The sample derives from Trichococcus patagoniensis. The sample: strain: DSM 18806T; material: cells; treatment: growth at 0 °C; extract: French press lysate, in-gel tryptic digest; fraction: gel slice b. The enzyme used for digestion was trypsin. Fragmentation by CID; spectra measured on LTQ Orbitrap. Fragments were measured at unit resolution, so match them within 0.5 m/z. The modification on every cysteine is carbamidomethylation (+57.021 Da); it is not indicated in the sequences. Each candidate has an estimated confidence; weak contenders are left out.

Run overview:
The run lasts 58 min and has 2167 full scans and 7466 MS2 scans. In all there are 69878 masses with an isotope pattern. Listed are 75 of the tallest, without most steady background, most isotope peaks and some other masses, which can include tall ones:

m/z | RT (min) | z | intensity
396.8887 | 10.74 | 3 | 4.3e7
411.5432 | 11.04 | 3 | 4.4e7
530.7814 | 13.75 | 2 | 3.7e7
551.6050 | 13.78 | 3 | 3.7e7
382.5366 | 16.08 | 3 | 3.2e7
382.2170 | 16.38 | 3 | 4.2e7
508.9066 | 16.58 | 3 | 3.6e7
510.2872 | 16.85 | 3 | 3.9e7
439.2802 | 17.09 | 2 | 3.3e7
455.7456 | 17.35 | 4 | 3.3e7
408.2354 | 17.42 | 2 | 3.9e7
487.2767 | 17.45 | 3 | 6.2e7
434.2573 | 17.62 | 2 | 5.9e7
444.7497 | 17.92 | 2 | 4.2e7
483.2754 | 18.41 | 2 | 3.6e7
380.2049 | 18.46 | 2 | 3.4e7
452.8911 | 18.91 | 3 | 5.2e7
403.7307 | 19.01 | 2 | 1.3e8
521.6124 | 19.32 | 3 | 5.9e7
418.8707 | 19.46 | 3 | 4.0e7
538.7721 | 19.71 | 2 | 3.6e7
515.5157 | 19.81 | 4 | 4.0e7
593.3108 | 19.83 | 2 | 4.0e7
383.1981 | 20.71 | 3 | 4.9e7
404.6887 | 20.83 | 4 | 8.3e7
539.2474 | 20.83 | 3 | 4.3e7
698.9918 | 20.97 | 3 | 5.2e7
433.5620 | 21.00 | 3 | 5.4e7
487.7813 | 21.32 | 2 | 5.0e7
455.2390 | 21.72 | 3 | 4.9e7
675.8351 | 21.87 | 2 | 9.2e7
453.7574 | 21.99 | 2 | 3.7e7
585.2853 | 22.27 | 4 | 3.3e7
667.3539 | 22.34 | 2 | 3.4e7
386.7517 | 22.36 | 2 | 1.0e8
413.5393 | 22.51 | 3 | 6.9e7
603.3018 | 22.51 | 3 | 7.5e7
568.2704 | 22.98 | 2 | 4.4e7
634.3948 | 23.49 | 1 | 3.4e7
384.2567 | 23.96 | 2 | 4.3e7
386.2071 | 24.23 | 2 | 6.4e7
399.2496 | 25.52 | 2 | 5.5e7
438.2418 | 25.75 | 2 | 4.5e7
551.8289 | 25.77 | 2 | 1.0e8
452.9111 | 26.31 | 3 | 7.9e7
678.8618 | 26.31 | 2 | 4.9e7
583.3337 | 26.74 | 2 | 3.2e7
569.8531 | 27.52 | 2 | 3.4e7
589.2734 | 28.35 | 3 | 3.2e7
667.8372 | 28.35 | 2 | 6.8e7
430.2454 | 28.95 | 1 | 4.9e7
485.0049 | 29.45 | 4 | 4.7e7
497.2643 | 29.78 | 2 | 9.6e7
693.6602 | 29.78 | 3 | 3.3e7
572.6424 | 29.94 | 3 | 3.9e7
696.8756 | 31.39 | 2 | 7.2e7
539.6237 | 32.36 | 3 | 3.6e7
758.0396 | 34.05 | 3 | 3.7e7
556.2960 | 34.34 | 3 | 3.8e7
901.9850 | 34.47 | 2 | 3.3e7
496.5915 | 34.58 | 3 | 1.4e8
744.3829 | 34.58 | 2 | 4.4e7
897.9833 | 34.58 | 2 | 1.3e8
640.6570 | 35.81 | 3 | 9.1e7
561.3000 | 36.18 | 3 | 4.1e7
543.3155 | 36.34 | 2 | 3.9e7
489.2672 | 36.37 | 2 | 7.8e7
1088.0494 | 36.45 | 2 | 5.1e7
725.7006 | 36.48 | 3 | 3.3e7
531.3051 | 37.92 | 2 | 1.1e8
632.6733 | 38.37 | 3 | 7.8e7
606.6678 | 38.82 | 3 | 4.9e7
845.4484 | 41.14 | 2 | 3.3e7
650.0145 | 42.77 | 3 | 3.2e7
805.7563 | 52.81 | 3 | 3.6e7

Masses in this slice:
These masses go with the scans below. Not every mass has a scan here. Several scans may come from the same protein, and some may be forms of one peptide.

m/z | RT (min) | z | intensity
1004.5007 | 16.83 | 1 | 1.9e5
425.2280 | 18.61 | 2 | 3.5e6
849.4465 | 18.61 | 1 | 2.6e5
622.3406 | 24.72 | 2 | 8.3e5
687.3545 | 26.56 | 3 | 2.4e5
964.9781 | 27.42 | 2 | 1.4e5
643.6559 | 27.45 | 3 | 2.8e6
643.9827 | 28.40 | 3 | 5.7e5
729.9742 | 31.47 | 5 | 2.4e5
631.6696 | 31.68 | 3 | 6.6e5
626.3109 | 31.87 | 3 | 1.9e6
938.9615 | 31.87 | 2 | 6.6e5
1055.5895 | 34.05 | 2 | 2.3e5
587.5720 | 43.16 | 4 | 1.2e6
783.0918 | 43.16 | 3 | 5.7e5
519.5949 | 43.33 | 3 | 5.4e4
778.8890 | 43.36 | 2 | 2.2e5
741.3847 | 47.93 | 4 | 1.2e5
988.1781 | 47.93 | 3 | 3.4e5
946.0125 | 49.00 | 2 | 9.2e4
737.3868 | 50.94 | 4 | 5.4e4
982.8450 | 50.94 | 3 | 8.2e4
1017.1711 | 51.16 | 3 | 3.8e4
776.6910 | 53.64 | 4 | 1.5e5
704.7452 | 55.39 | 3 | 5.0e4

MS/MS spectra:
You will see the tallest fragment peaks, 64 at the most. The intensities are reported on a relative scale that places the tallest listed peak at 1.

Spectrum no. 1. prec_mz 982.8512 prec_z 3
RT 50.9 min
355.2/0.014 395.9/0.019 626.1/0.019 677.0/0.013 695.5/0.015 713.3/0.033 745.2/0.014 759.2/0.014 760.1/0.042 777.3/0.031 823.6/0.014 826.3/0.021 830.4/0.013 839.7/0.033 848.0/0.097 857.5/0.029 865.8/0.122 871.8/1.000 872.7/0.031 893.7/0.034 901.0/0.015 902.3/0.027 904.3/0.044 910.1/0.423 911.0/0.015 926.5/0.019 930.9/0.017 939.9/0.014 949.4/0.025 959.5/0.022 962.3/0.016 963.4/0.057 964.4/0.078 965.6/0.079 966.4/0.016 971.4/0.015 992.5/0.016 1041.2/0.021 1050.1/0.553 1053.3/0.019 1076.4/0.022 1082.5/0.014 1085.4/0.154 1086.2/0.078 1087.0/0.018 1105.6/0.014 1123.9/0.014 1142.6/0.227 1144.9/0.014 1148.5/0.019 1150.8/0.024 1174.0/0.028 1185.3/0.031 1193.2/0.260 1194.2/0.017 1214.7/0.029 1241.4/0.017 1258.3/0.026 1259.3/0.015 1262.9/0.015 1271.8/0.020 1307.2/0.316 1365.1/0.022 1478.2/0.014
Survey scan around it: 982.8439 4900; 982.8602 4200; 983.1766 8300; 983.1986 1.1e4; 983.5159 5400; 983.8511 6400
Peak assignments:
* 959.5 = y9
* 893.7 = y17(2+)
* 1050.1 = y20(2+)
* 1193.2 = y23(2+)
* 839.7 = y24(3+)
* 910.1 = y26(3+)
* 777.3 = b7
* 1271.8 = b24(2+)
* 1041.2 = y20-H2O(2+)
* 848.0 = b24(3+) or b8
* 871.8 = y25(3+) or b25(3+)
* 1085.4 = y21(2+) or b21-H2O(2+)
* 1307.2 = y25(2+) or b25(2+)
First choice: AFDPMTNAPSEVSAAQLKELSLKIASLD
How sure: probable, 90%
Could also be: n/a
Source protein: Aspartate--tRNA ligase (aspS, A0A2T5IKC0)

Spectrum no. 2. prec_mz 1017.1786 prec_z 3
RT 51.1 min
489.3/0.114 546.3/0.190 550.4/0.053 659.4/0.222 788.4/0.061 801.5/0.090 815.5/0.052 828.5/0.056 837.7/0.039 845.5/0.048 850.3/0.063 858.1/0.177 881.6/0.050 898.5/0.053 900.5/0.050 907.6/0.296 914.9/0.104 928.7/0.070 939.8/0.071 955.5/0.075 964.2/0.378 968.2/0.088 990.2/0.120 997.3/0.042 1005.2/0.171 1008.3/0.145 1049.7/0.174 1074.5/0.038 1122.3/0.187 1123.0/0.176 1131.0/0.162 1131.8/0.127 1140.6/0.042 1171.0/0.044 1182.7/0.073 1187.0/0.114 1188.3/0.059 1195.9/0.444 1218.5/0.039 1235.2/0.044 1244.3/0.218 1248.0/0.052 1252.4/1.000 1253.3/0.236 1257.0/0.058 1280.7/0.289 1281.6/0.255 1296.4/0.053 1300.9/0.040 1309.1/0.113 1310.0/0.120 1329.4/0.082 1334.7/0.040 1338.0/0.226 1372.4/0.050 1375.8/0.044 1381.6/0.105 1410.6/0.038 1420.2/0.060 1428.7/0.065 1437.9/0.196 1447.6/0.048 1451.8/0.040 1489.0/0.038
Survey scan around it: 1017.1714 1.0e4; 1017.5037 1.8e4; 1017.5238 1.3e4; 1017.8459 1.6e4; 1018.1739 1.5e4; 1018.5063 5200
Peak assignments:
* 489.3 = y5
* 546.3 = y6
* 659.4 = y7
* 788.4 = y8
* 1008.3 = y10
* 1334.7 = y13
* 1447.6 = y14
* 1375.8 = y25(2+)
* 964.2 = b17(2+)
* 1195.9 = b21(2+)
* 1252.4 = b22(2+)
* 1310.0 = b24(2+)
* 1338.0 = b25(2+)
* 1381.6 = b26(2+)
* 1218.5 = y12-NH3
* 1187.0 = b21-H2O(2+)
* 1329.4 = b25-H2O(2+)
* 1123.0 = b20-NH3(2+) or b20-H2O(2+)
First choice: LADHPEEVYAQAYDIVLNGYEIGGGSLR
How sure: confident, 99%
Could also be: n/a
Source protein: Aspartate--tRNA ligase (aspS, A0A2T5IKC0)

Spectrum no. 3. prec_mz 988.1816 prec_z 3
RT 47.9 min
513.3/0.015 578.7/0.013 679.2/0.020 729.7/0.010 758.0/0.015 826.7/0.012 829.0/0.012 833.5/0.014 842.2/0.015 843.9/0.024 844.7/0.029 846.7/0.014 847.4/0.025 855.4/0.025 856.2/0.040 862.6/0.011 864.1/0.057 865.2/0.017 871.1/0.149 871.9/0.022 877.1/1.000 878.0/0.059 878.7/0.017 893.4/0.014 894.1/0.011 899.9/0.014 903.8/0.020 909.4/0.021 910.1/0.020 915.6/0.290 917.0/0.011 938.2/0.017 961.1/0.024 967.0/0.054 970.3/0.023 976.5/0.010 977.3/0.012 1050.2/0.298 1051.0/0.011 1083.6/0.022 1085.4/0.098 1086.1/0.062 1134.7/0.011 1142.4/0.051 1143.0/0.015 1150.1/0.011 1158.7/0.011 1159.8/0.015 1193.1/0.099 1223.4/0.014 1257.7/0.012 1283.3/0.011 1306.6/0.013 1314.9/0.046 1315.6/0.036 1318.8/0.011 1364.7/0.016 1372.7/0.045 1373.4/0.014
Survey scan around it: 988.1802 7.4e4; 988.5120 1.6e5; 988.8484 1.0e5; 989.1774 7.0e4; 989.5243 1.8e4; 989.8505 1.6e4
Peak assignments:
* 843.9 = y16(2+)
* 1085.4 = y21(2+)
* 1193.1 = y23(2+)
* 1372.7 = y26(2+)
* 915.6 = y26(3+)
* 679.2 = b6
* 847.4 = b8-NH3
* 871.1 = y25-H2O(3+) or b25-H2O(3+)
* 877.1 = b25(3+) or y25(3+)
* 1050.2 = y20(2+) or b20-H2O(2+)
First choice: AFDPM(+15.99)TNAPSEVSAAQLKELSLKIASLD
How sure: confident, 99%
Could also be: n/a
Source protein: Aspartate--tRNA ligase (aspS, A0A2T5IKC0)

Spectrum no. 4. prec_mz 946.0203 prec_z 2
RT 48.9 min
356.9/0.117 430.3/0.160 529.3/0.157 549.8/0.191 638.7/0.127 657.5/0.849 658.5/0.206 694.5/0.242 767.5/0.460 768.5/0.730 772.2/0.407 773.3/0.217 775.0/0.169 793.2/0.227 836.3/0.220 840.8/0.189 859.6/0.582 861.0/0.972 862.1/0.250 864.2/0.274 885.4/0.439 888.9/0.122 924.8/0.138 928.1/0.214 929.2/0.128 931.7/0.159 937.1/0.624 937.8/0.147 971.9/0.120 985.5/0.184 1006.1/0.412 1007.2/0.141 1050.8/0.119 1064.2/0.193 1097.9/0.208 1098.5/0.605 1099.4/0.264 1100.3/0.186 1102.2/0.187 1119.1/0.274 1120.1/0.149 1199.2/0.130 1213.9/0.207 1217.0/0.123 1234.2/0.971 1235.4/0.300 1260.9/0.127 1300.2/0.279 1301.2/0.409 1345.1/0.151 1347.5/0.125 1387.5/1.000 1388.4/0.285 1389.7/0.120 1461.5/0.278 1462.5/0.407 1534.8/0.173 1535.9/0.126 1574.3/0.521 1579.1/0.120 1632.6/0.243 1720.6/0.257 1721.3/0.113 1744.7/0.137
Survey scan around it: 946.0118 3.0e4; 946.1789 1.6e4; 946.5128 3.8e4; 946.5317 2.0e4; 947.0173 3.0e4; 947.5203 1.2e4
Peak assignments:
* 430.3 = y4
* 529.3 = y5
* 657.5 = y6
* 772.2 = y7
* 885.4 = y8
* 1098.5 = y10
* 549.8 = y10(2+)
* 1387.5 = y13
* 694.5 = y13(2+)
* 1534.8 = y14
* 767.5 = y14(2+)
* 1720.6 = y16
* 861.0 = y16(2+)
* 356.9 = b4
* 793.2 = b8
* 1006.1 = b10
* 1234.2 = b12
* 1461.5 = b14
* 1744.7 = b17
* 775.0 = b8-H2O
* 1102.2 = b11-NH3
* 937.1 = parent-H2O(2+)
* 658.5 = y6 iso1
* 773.3 = y7 iso1
* 1007.2 = b10 iso1
* 1099.4 = y10 iso1
* 1235.4 = b12 iso1
* 1388.4 = y13 iso1
* 1535.9 = y14 iso1
First choice: AVGEFSSDNVLDKVLGLK
How sure: confident, 99%
Could also be: n/a
Source protein: V/A-type H+-transporting ATPase subunit I (C8U37_101249, A0A2T5IRF8)

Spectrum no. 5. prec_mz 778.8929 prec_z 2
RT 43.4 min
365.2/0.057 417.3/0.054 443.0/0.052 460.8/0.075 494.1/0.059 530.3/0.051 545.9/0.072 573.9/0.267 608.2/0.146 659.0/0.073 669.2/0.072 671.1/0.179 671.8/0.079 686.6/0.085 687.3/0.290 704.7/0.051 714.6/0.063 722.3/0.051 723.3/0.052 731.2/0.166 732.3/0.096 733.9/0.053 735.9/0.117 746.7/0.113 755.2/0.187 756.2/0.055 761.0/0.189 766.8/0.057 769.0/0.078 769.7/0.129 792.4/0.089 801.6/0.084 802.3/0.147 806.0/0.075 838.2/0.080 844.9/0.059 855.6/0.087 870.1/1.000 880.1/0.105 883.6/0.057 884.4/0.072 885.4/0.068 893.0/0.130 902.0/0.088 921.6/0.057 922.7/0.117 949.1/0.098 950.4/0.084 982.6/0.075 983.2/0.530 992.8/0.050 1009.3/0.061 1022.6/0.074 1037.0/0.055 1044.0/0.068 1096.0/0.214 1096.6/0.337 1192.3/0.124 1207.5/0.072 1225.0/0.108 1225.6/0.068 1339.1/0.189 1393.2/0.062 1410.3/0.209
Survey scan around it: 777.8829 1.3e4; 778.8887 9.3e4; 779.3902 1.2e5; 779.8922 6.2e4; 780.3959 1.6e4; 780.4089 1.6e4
Peak assignments:
* 365.2 = y3
* 494.1 = y4
* 608.2 = y5
* 755.2 = y6
* 870.1 = y7
* 983.2 = y8
* 1096.6 = y9
* 573.9 = b5
* 687.3 = b6
* 802.3 = b7
* 949.1 = b8
* 1192.3 = b10
* 1410.3 = b12
* 1207.5 = y10-H2O
* 443.0 = b4-H2O
* 669.2 = b6-H2O
* 769.7 = parent-H2O(2+)
* 756.2 = y6 iso1
First choice: FALELIDM(+15.99)NEFAK
How sure: confident, 99%
Could also be: n/a
Source protein: Aspartate--tRNA ligase (aspS, A0A2T5IKC0)

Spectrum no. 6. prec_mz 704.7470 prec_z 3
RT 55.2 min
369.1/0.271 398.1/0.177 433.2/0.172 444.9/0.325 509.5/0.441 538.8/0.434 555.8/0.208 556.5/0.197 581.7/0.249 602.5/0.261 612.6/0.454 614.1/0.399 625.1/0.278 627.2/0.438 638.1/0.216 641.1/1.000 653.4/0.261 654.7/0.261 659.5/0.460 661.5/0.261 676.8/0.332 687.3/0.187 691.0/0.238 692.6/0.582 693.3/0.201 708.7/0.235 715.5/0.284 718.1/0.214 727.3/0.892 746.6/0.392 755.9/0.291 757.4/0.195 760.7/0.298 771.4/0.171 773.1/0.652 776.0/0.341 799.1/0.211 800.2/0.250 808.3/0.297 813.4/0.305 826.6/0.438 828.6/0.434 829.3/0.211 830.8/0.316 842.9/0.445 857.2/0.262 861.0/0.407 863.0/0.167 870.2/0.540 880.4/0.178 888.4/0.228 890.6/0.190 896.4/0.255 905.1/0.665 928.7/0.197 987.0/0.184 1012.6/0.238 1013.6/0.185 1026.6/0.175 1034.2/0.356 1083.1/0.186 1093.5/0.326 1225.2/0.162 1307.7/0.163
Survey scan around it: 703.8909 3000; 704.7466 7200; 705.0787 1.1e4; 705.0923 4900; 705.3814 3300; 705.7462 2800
Peak assignments:
* 602.5 = y5
* 659.5 = y6
* 888.4 = y9
* 444.9 = y9(2+)
* 676.8 = b13(2+)
* 727.3 = b14(2+)
* 755.9 = b15(2+)
* 813.4 = b16(2+)
* 870.2 = b17(2+)
First choice: VKTNPVLIVLFGATGDLAQR
How sure: probable, 90%
Could also be: n/a
Source protein: Glucose-6-phosphate 1-dehydrogenase (zwf, A0A2T5IIY8)

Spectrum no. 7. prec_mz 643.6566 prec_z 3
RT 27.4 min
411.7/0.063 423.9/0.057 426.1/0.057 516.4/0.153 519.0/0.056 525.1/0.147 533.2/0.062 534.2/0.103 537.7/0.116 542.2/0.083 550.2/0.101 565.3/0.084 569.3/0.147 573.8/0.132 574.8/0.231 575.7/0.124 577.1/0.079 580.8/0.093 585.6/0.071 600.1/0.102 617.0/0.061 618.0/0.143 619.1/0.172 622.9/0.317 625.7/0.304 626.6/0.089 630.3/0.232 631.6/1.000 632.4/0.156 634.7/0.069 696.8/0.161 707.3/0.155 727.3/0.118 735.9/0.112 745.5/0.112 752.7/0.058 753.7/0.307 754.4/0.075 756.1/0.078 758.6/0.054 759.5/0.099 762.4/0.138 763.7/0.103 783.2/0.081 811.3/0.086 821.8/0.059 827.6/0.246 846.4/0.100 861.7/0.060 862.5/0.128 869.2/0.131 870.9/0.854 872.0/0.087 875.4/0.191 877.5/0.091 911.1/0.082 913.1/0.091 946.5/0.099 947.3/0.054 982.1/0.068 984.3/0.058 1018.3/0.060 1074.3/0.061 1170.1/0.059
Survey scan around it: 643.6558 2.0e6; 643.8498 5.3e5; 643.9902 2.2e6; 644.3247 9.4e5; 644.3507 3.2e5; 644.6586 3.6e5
Peak assignments:
* 516.4 = y5
* 630.3 = y6
* 759.5 = y7
* 846.4 = y8
* 423.9 = y8(2+)
* 573.8 = y11(2+)
* 753.7 = y14(2+)
* 827.6 = y15(2+)
* 870.9 = y16(2+)
* 735.9 = b14(2+)
* 869.2 = b17-H2O(2+)
First choice: TSSFNVFKATSENGGQVR
How sure: confident, 99%
Could also be: n/a
Source protein: Aspartate--tRNA ligase (aspS, A0A2T5IKC0)

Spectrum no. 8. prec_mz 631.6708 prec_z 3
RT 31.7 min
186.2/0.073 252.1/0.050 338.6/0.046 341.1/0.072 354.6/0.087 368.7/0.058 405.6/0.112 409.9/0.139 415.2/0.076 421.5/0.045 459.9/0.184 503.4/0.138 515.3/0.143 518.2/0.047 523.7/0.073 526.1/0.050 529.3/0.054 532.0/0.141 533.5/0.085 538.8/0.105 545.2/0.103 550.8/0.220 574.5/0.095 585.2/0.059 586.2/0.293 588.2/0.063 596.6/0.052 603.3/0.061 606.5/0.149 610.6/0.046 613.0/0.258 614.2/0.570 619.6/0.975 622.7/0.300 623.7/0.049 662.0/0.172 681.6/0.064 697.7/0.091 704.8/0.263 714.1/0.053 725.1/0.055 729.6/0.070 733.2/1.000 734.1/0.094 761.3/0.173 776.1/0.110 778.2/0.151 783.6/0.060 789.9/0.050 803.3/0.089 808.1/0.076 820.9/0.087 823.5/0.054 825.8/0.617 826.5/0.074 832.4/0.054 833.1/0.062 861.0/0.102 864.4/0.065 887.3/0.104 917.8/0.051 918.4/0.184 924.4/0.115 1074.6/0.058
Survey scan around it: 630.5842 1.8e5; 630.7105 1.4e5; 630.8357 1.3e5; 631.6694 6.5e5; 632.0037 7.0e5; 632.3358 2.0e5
Peak assignments:
* 354.6 = y5(2+)
* 918.4 = y7
* 459.9 = y7(2+)
* 523.7 = y8(2+)
* 574.5 = y9(2+)
* 733.2 = y12(2+)
* 532.0 = y13(3+)
* 825.8 = y14(2+)
* 714.1 = b13(2+)
* 614.2 = b6-H2O
* 704.8 = y11(2+) or b13-H2O(2+)
First choice: EIGQGFNTQPIKLEYR
How sure: confident, 99%
Could also be: n/a
Source protein: Glucose-6-phosphate 1-dehydrogenase (zwf, A0A2T5IIY8)

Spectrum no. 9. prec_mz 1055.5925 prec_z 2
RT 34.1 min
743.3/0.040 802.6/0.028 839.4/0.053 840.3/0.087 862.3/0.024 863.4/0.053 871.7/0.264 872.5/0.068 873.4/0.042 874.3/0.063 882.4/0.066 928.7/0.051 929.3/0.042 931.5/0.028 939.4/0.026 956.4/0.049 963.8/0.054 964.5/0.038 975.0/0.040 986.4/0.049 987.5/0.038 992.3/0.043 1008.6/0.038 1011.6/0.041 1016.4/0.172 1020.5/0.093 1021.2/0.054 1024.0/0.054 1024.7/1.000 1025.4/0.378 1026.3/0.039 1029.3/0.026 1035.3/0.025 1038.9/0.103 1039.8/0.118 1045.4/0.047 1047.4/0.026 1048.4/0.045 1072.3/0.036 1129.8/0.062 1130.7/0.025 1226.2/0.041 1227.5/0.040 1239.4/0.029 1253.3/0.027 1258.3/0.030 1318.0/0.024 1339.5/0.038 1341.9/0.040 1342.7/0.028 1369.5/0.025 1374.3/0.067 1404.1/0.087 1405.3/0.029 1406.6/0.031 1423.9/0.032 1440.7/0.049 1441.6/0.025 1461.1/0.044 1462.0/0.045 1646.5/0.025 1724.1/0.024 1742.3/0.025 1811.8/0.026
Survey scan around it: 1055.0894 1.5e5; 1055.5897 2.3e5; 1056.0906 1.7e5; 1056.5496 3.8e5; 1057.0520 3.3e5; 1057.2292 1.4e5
Peak assignments: none
First choice: unidentified

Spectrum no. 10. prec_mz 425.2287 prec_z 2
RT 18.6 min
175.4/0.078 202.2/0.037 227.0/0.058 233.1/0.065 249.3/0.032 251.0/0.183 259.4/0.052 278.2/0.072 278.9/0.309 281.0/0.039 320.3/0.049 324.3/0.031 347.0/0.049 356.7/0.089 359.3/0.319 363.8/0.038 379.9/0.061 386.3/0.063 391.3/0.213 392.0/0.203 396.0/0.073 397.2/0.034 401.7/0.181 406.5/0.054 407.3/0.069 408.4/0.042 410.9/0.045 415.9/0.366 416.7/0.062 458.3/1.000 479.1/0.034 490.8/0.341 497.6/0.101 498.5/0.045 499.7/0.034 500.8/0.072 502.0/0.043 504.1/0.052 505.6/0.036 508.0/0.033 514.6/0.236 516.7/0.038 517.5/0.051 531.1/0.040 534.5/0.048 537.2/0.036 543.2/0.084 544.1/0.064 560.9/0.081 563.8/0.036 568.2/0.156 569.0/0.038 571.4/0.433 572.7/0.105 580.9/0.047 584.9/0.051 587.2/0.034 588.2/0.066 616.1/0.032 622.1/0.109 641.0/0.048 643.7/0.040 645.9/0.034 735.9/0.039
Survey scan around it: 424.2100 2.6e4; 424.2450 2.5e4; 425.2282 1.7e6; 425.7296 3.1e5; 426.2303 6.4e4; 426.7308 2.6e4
Peak assignments:
* 359.3 = y3
* 458.3 = y4
* 571.4 = y5
* 278.9 = b2
* 392.0 = b3
* 588.2 = b5
* 251.0 = a2
* 415.9 = parent-H2O(2+)
First choice: DYIVPSR
How sure: probable, 90%
Could also be: DYLVPSR (unlikely, 5%)
The I/L forms fit the peaks equally well.
Source protein: Aspartate--tRNA ligase (aspS, A0A2T5IKC0)

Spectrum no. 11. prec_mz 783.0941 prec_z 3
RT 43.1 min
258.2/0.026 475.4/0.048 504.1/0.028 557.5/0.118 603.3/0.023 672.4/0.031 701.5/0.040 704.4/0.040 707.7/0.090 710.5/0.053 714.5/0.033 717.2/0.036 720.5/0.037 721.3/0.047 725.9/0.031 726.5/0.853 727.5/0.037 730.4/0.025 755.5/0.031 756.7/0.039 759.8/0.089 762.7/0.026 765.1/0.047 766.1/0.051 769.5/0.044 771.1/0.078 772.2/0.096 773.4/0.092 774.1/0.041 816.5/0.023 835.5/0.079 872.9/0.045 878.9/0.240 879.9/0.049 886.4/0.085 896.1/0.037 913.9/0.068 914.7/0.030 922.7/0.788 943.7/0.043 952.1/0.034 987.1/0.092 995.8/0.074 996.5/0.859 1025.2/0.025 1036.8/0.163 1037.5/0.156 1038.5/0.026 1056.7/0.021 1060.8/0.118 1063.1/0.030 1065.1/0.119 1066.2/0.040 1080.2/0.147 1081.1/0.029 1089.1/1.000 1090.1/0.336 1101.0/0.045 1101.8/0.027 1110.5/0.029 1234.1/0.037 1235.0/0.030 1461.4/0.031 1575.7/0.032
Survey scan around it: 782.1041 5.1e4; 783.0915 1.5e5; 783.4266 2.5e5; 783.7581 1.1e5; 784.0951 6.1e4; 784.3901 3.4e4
Compared with scan 4, this peptide measures about 456.23 Da heavier. Moved by the same mass, divided by the ion's charge: scan 4's y4 to 886.4 (y8 here), y13(2+) to 922.7 (y17(2+) here), y16(2+) to 1089.1 (y20(2+) here).
Peak assignments:
* 603.3 = y5
* 886.4 = y8
* 835.5 = y15(2+)
* 878.9 = y16(2+)
* 922.7 = y17(2+)
* 996.5 = y18(2+)
* 1060.8 = y19(2+)
* 707.7 = y19(3+)
* 1089.1 = y20(2+)
* 726.5 = y20(3+)
* 759.8 = y21(3+)
* 504.1 = b5
* 816.5 = b16(2+)
* 872.9 = b17(2+)
* 1036.8 = b20(2+)
* 1101.0 = b21(2+)
* 258.2 = y2-NH3
* 755.5 = y7-H2O
* 987.1 = y18-H2O(2+)
* 1080.2 = y20-H2O(2+)
* 557.5 = y10(2+) or y15(3+)
First choice: AVGEFSSDNVLDKVLGLKAEQK
How sure: confident, 99%
Could also be: n/a
Source protein: V/A-type H+-transporting ATPase subunit I (C8U37_101249, A0A2T5IRF8)

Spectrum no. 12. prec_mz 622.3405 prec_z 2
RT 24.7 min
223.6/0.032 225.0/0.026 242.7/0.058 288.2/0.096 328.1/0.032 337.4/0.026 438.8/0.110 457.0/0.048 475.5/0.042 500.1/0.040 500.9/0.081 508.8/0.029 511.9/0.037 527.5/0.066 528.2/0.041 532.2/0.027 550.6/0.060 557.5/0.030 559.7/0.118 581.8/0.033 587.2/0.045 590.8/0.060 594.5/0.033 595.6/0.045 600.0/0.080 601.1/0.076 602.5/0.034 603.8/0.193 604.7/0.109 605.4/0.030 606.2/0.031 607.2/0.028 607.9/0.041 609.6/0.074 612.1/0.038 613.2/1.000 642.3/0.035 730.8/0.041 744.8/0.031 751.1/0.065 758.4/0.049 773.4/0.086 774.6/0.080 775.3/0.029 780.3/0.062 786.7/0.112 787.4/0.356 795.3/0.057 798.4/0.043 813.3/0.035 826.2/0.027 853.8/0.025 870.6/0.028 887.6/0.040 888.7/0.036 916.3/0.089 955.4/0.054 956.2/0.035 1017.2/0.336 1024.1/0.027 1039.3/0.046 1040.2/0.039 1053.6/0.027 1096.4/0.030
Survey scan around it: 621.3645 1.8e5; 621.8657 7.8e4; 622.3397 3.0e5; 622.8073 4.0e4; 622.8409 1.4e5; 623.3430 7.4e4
Peak assignments:
* 787.4 = y7
* 916.3 = y8
* 1017.2 = y9
* 328.1 = b3
* 613.2 = parent-H2O(2+)
First choice: ILTEPNNAMLK
How sure: probable, 85%
Could also be: n/a
Source protein: ATP-dependent protease ATPase subunit HslU (hslU, A0A2T5IKV0)

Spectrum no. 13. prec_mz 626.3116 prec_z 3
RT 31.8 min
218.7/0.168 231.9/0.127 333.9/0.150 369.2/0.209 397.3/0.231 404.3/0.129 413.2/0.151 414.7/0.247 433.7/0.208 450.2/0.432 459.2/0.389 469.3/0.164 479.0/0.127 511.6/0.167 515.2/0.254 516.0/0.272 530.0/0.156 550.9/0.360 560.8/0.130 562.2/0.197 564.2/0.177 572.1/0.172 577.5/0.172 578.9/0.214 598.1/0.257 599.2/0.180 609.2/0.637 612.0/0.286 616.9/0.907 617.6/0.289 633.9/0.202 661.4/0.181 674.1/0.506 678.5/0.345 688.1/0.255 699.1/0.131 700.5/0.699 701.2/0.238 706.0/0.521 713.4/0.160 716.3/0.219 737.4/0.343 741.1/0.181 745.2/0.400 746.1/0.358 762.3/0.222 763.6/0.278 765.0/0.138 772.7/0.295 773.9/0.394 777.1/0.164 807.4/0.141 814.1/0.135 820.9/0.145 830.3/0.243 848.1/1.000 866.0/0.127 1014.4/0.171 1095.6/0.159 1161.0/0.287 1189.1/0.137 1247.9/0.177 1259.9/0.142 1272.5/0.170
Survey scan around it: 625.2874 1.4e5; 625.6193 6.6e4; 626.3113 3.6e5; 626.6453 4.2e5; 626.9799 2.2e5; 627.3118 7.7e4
Peak assignments:
* 459.2 = y4
* 530.0 = y5
* 616.9 = y6
* 716.3 = y7
* 515.2 = y10(2+)
* 550.9 = y11(2+)
* 772.7 = y15(2+)
* 333.9 = b3
* 562.2 = b5
* 777.1 = b7
* 848.1 = b8
* 674.1 = b13(2+)
* 745.2 = b15(2+)
* 866.0 = b17(2+)
* 699.1 = y7-NH3
* 572.1 = b11-H2O(2+)
* 830.3 = y16(2+) or b8-H2O
First choice: AFDPMTNAPSEVSAAQLK
How sure: confident, 99%
Could also be: n/a
Source protein: Aspartate--tRNA ligase (aspS, A0A2T5IKC0)

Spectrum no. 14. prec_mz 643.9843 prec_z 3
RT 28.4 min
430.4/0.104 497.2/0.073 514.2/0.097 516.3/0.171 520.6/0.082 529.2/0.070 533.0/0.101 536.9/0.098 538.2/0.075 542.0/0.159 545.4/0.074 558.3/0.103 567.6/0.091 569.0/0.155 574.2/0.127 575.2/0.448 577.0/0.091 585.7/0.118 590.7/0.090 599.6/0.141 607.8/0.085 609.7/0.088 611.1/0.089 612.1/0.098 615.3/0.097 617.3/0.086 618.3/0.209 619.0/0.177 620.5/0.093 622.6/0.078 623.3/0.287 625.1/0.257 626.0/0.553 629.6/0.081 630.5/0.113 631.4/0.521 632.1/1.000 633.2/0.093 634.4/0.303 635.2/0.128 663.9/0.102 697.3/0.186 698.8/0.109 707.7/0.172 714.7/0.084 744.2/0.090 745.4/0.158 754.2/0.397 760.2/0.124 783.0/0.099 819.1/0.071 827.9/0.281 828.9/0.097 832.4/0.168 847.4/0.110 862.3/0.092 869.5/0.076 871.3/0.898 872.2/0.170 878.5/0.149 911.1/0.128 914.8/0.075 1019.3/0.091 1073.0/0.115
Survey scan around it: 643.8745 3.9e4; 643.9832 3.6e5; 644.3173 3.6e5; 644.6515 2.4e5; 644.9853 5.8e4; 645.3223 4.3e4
Against scan 7, the neutral mass is about 0.98 Da heavier. The peaks in common include that scan's y5, y15(2+) and y16(2+).
Peak assignments:
* 516.3 = y5
* 631.4 = y6
* 760.2 = y7
* 847.4 = y8
* 697.3 = y13(2+)
* 754.2 = y14(2+)
* 827.9 = y15(2+)
* 871.3 = y16(2+)
* 914.8 = y17(2+)
* 585.7 = b11(2+)
* 707.7 = b13(2+)
* 878.5 = b17(2+)
* 819.1 = y15-H2O(2+)
* 618.3 = b6-H2O
* 869.5 = b17-H2O(2+)
First choice: TSSFNVFKATSEN(+0.98)GGQVR
How sure: confident, 98%
Could also be: n/a
Source protein: Aspartate--tRNA ligase (aspS, A0A2T5IKC0)

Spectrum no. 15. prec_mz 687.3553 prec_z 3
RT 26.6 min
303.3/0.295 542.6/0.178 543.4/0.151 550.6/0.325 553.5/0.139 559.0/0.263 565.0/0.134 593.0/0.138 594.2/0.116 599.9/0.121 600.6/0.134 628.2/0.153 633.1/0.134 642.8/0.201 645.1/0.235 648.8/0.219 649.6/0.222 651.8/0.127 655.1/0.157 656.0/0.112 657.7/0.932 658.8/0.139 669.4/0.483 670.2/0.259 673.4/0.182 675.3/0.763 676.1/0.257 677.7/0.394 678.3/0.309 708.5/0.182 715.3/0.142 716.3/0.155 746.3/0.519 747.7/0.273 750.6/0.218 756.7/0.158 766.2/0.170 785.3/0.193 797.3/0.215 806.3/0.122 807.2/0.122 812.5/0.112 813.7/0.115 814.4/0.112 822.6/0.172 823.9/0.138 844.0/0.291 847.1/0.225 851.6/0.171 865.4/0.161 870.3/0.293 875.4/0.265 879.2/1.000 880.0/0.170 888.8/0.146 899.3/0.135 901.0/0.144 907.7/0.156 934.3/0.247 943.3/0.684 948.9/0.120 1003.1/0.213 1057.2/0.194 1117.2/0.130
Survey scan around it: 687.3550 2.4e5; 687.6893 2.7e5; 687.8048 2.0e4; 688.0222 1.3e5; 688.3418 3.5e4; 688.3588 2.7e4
Peak assignments:
* 645.1 = y6
* 746.3 = y7
* 875.4 = y8
* 1117.2 = y10
* 559.0 = y10(2+)
* 673.4 = y12(2+)
* 865.4 = y16(2+)
* 901.0 = y17(2+)
* 715.3 = b7
* 1057.2 = b10
* 657.7 = b12(2+)
* 708.5 = b13(2+)
* 879.2 = b16(2+)
* 907.7 = b17(2+)
* 943.3 = b9 or b18(2+)
First choice: KMAVIATEVNQETDNIGAR
How sure: confident, 99%
Could also be: n/a
Source protein: ATP-dependent protease ATPase subunit HslU (hslU, A0A2T5IKV0)

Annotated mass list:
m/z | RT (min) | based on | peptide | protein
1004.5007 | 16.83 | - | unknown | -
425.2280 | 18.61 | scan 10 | DYIVPSR | aspS
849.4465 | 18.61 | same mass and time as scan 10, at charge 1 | DYIVPSR | aspS
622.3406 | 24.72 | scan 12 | ILTEPNNAMLK | hslU
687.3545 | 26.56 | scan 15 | KMAVIATEVNQETDNIGAR | hslU
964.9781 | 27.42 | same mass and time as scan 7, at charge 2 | TSSFNVFKATSENGGQVR | aspS
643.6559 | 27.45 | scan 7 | TSSFNVFKATSENGGQVR | aspS
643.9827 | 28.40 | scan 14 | TSSFNVFKATSEN(+0.98)GGQVR | aspS
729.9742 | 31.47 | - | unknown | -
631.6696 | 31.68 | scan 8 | EIGQGFNTQPIKLEYR | zwf
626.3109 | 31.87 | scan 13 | AFDPMTNAPSEVSAAQLK | aspS
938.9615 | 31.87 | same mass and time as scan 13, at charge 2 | AFDPMTNAPSEVSAAQLK | aspS
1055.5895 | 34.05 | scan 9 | unknown | -
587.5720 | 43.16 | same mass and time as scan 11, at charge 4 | AVGEFSSDNVLDKVLGLKAEQK | V/A-type H+-transporting ATPase subunit I (A0A2T5IRF8)
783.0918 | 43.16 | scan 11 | AVGEFSSDNVLDKVLGLKAEQK | V/A-type H+-transporting ATPase subunit I (A0A2T5IRF8)
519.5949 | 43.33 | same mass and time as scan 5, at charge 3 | FALELIDM(+15.99)NEFAK | aspS
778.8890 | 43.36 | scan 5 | FALELIDM(+15.99)NEFAK | aspS
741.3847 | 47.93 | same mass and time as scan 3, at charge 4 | AFDPM(+15.99)TNAPSEVSAAQLKELSLKIASLD | aspS
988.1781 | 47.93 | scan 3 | AFDPM(+15.99)TNAPSEVSAAQLKELSLKIASLD | aspS
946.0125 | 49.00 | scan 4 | AVGEFSSDNVLDKVLGLK | V/A-type H+-transporting ATPase subunit I (A0A2T5IRF8)
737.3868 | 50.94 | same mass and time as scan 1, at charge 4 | AFDPMTNAPSEVSAAQLKELSLKIASLD | aspS
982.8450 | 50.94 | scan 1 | AFDPMTNAPSEVSAAQLKELSLKIASLD | aspS
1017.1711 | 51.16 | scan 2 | LADHPEEVYAQAYDIVLNGYEIGGGSLR | aspS
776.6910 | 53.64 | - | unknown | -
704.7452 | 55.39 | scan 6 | VKTNPVLIVLFGATGDLAQR | zwf

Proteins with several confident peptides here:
- Scans 1, 2, 3, 5, 7, 10, 13 and 14: 6 peptides of Aspartate--tRNA ligase (aspS, A0A2T5IKC0). These scans cover residues 180-186, 294-324, 463-490 and 561-588 of its 588 residues.
- Scans 4 and 11: 2 peptides of V/A-type H+-transporting ATPase subunit I (C8U37_101249, A0A2T5IRF8). These scans cover residues 103-124 of its 654 residues.
- Scans 6 and 8: 2 peptides of Glucose-6-phosphate 1-dehydrogenase (zwf, A0A2T5IIY8). These scans cover residues 2-21 and 391-406 of its 501 residues.
- Scans 12 and 15: 2 peptides of ATP-dependent protease ATPase subunit HslU (hslU, A0A2T5IKV0). These scans cover residues 369-379 and 401-419 of its 469 residues.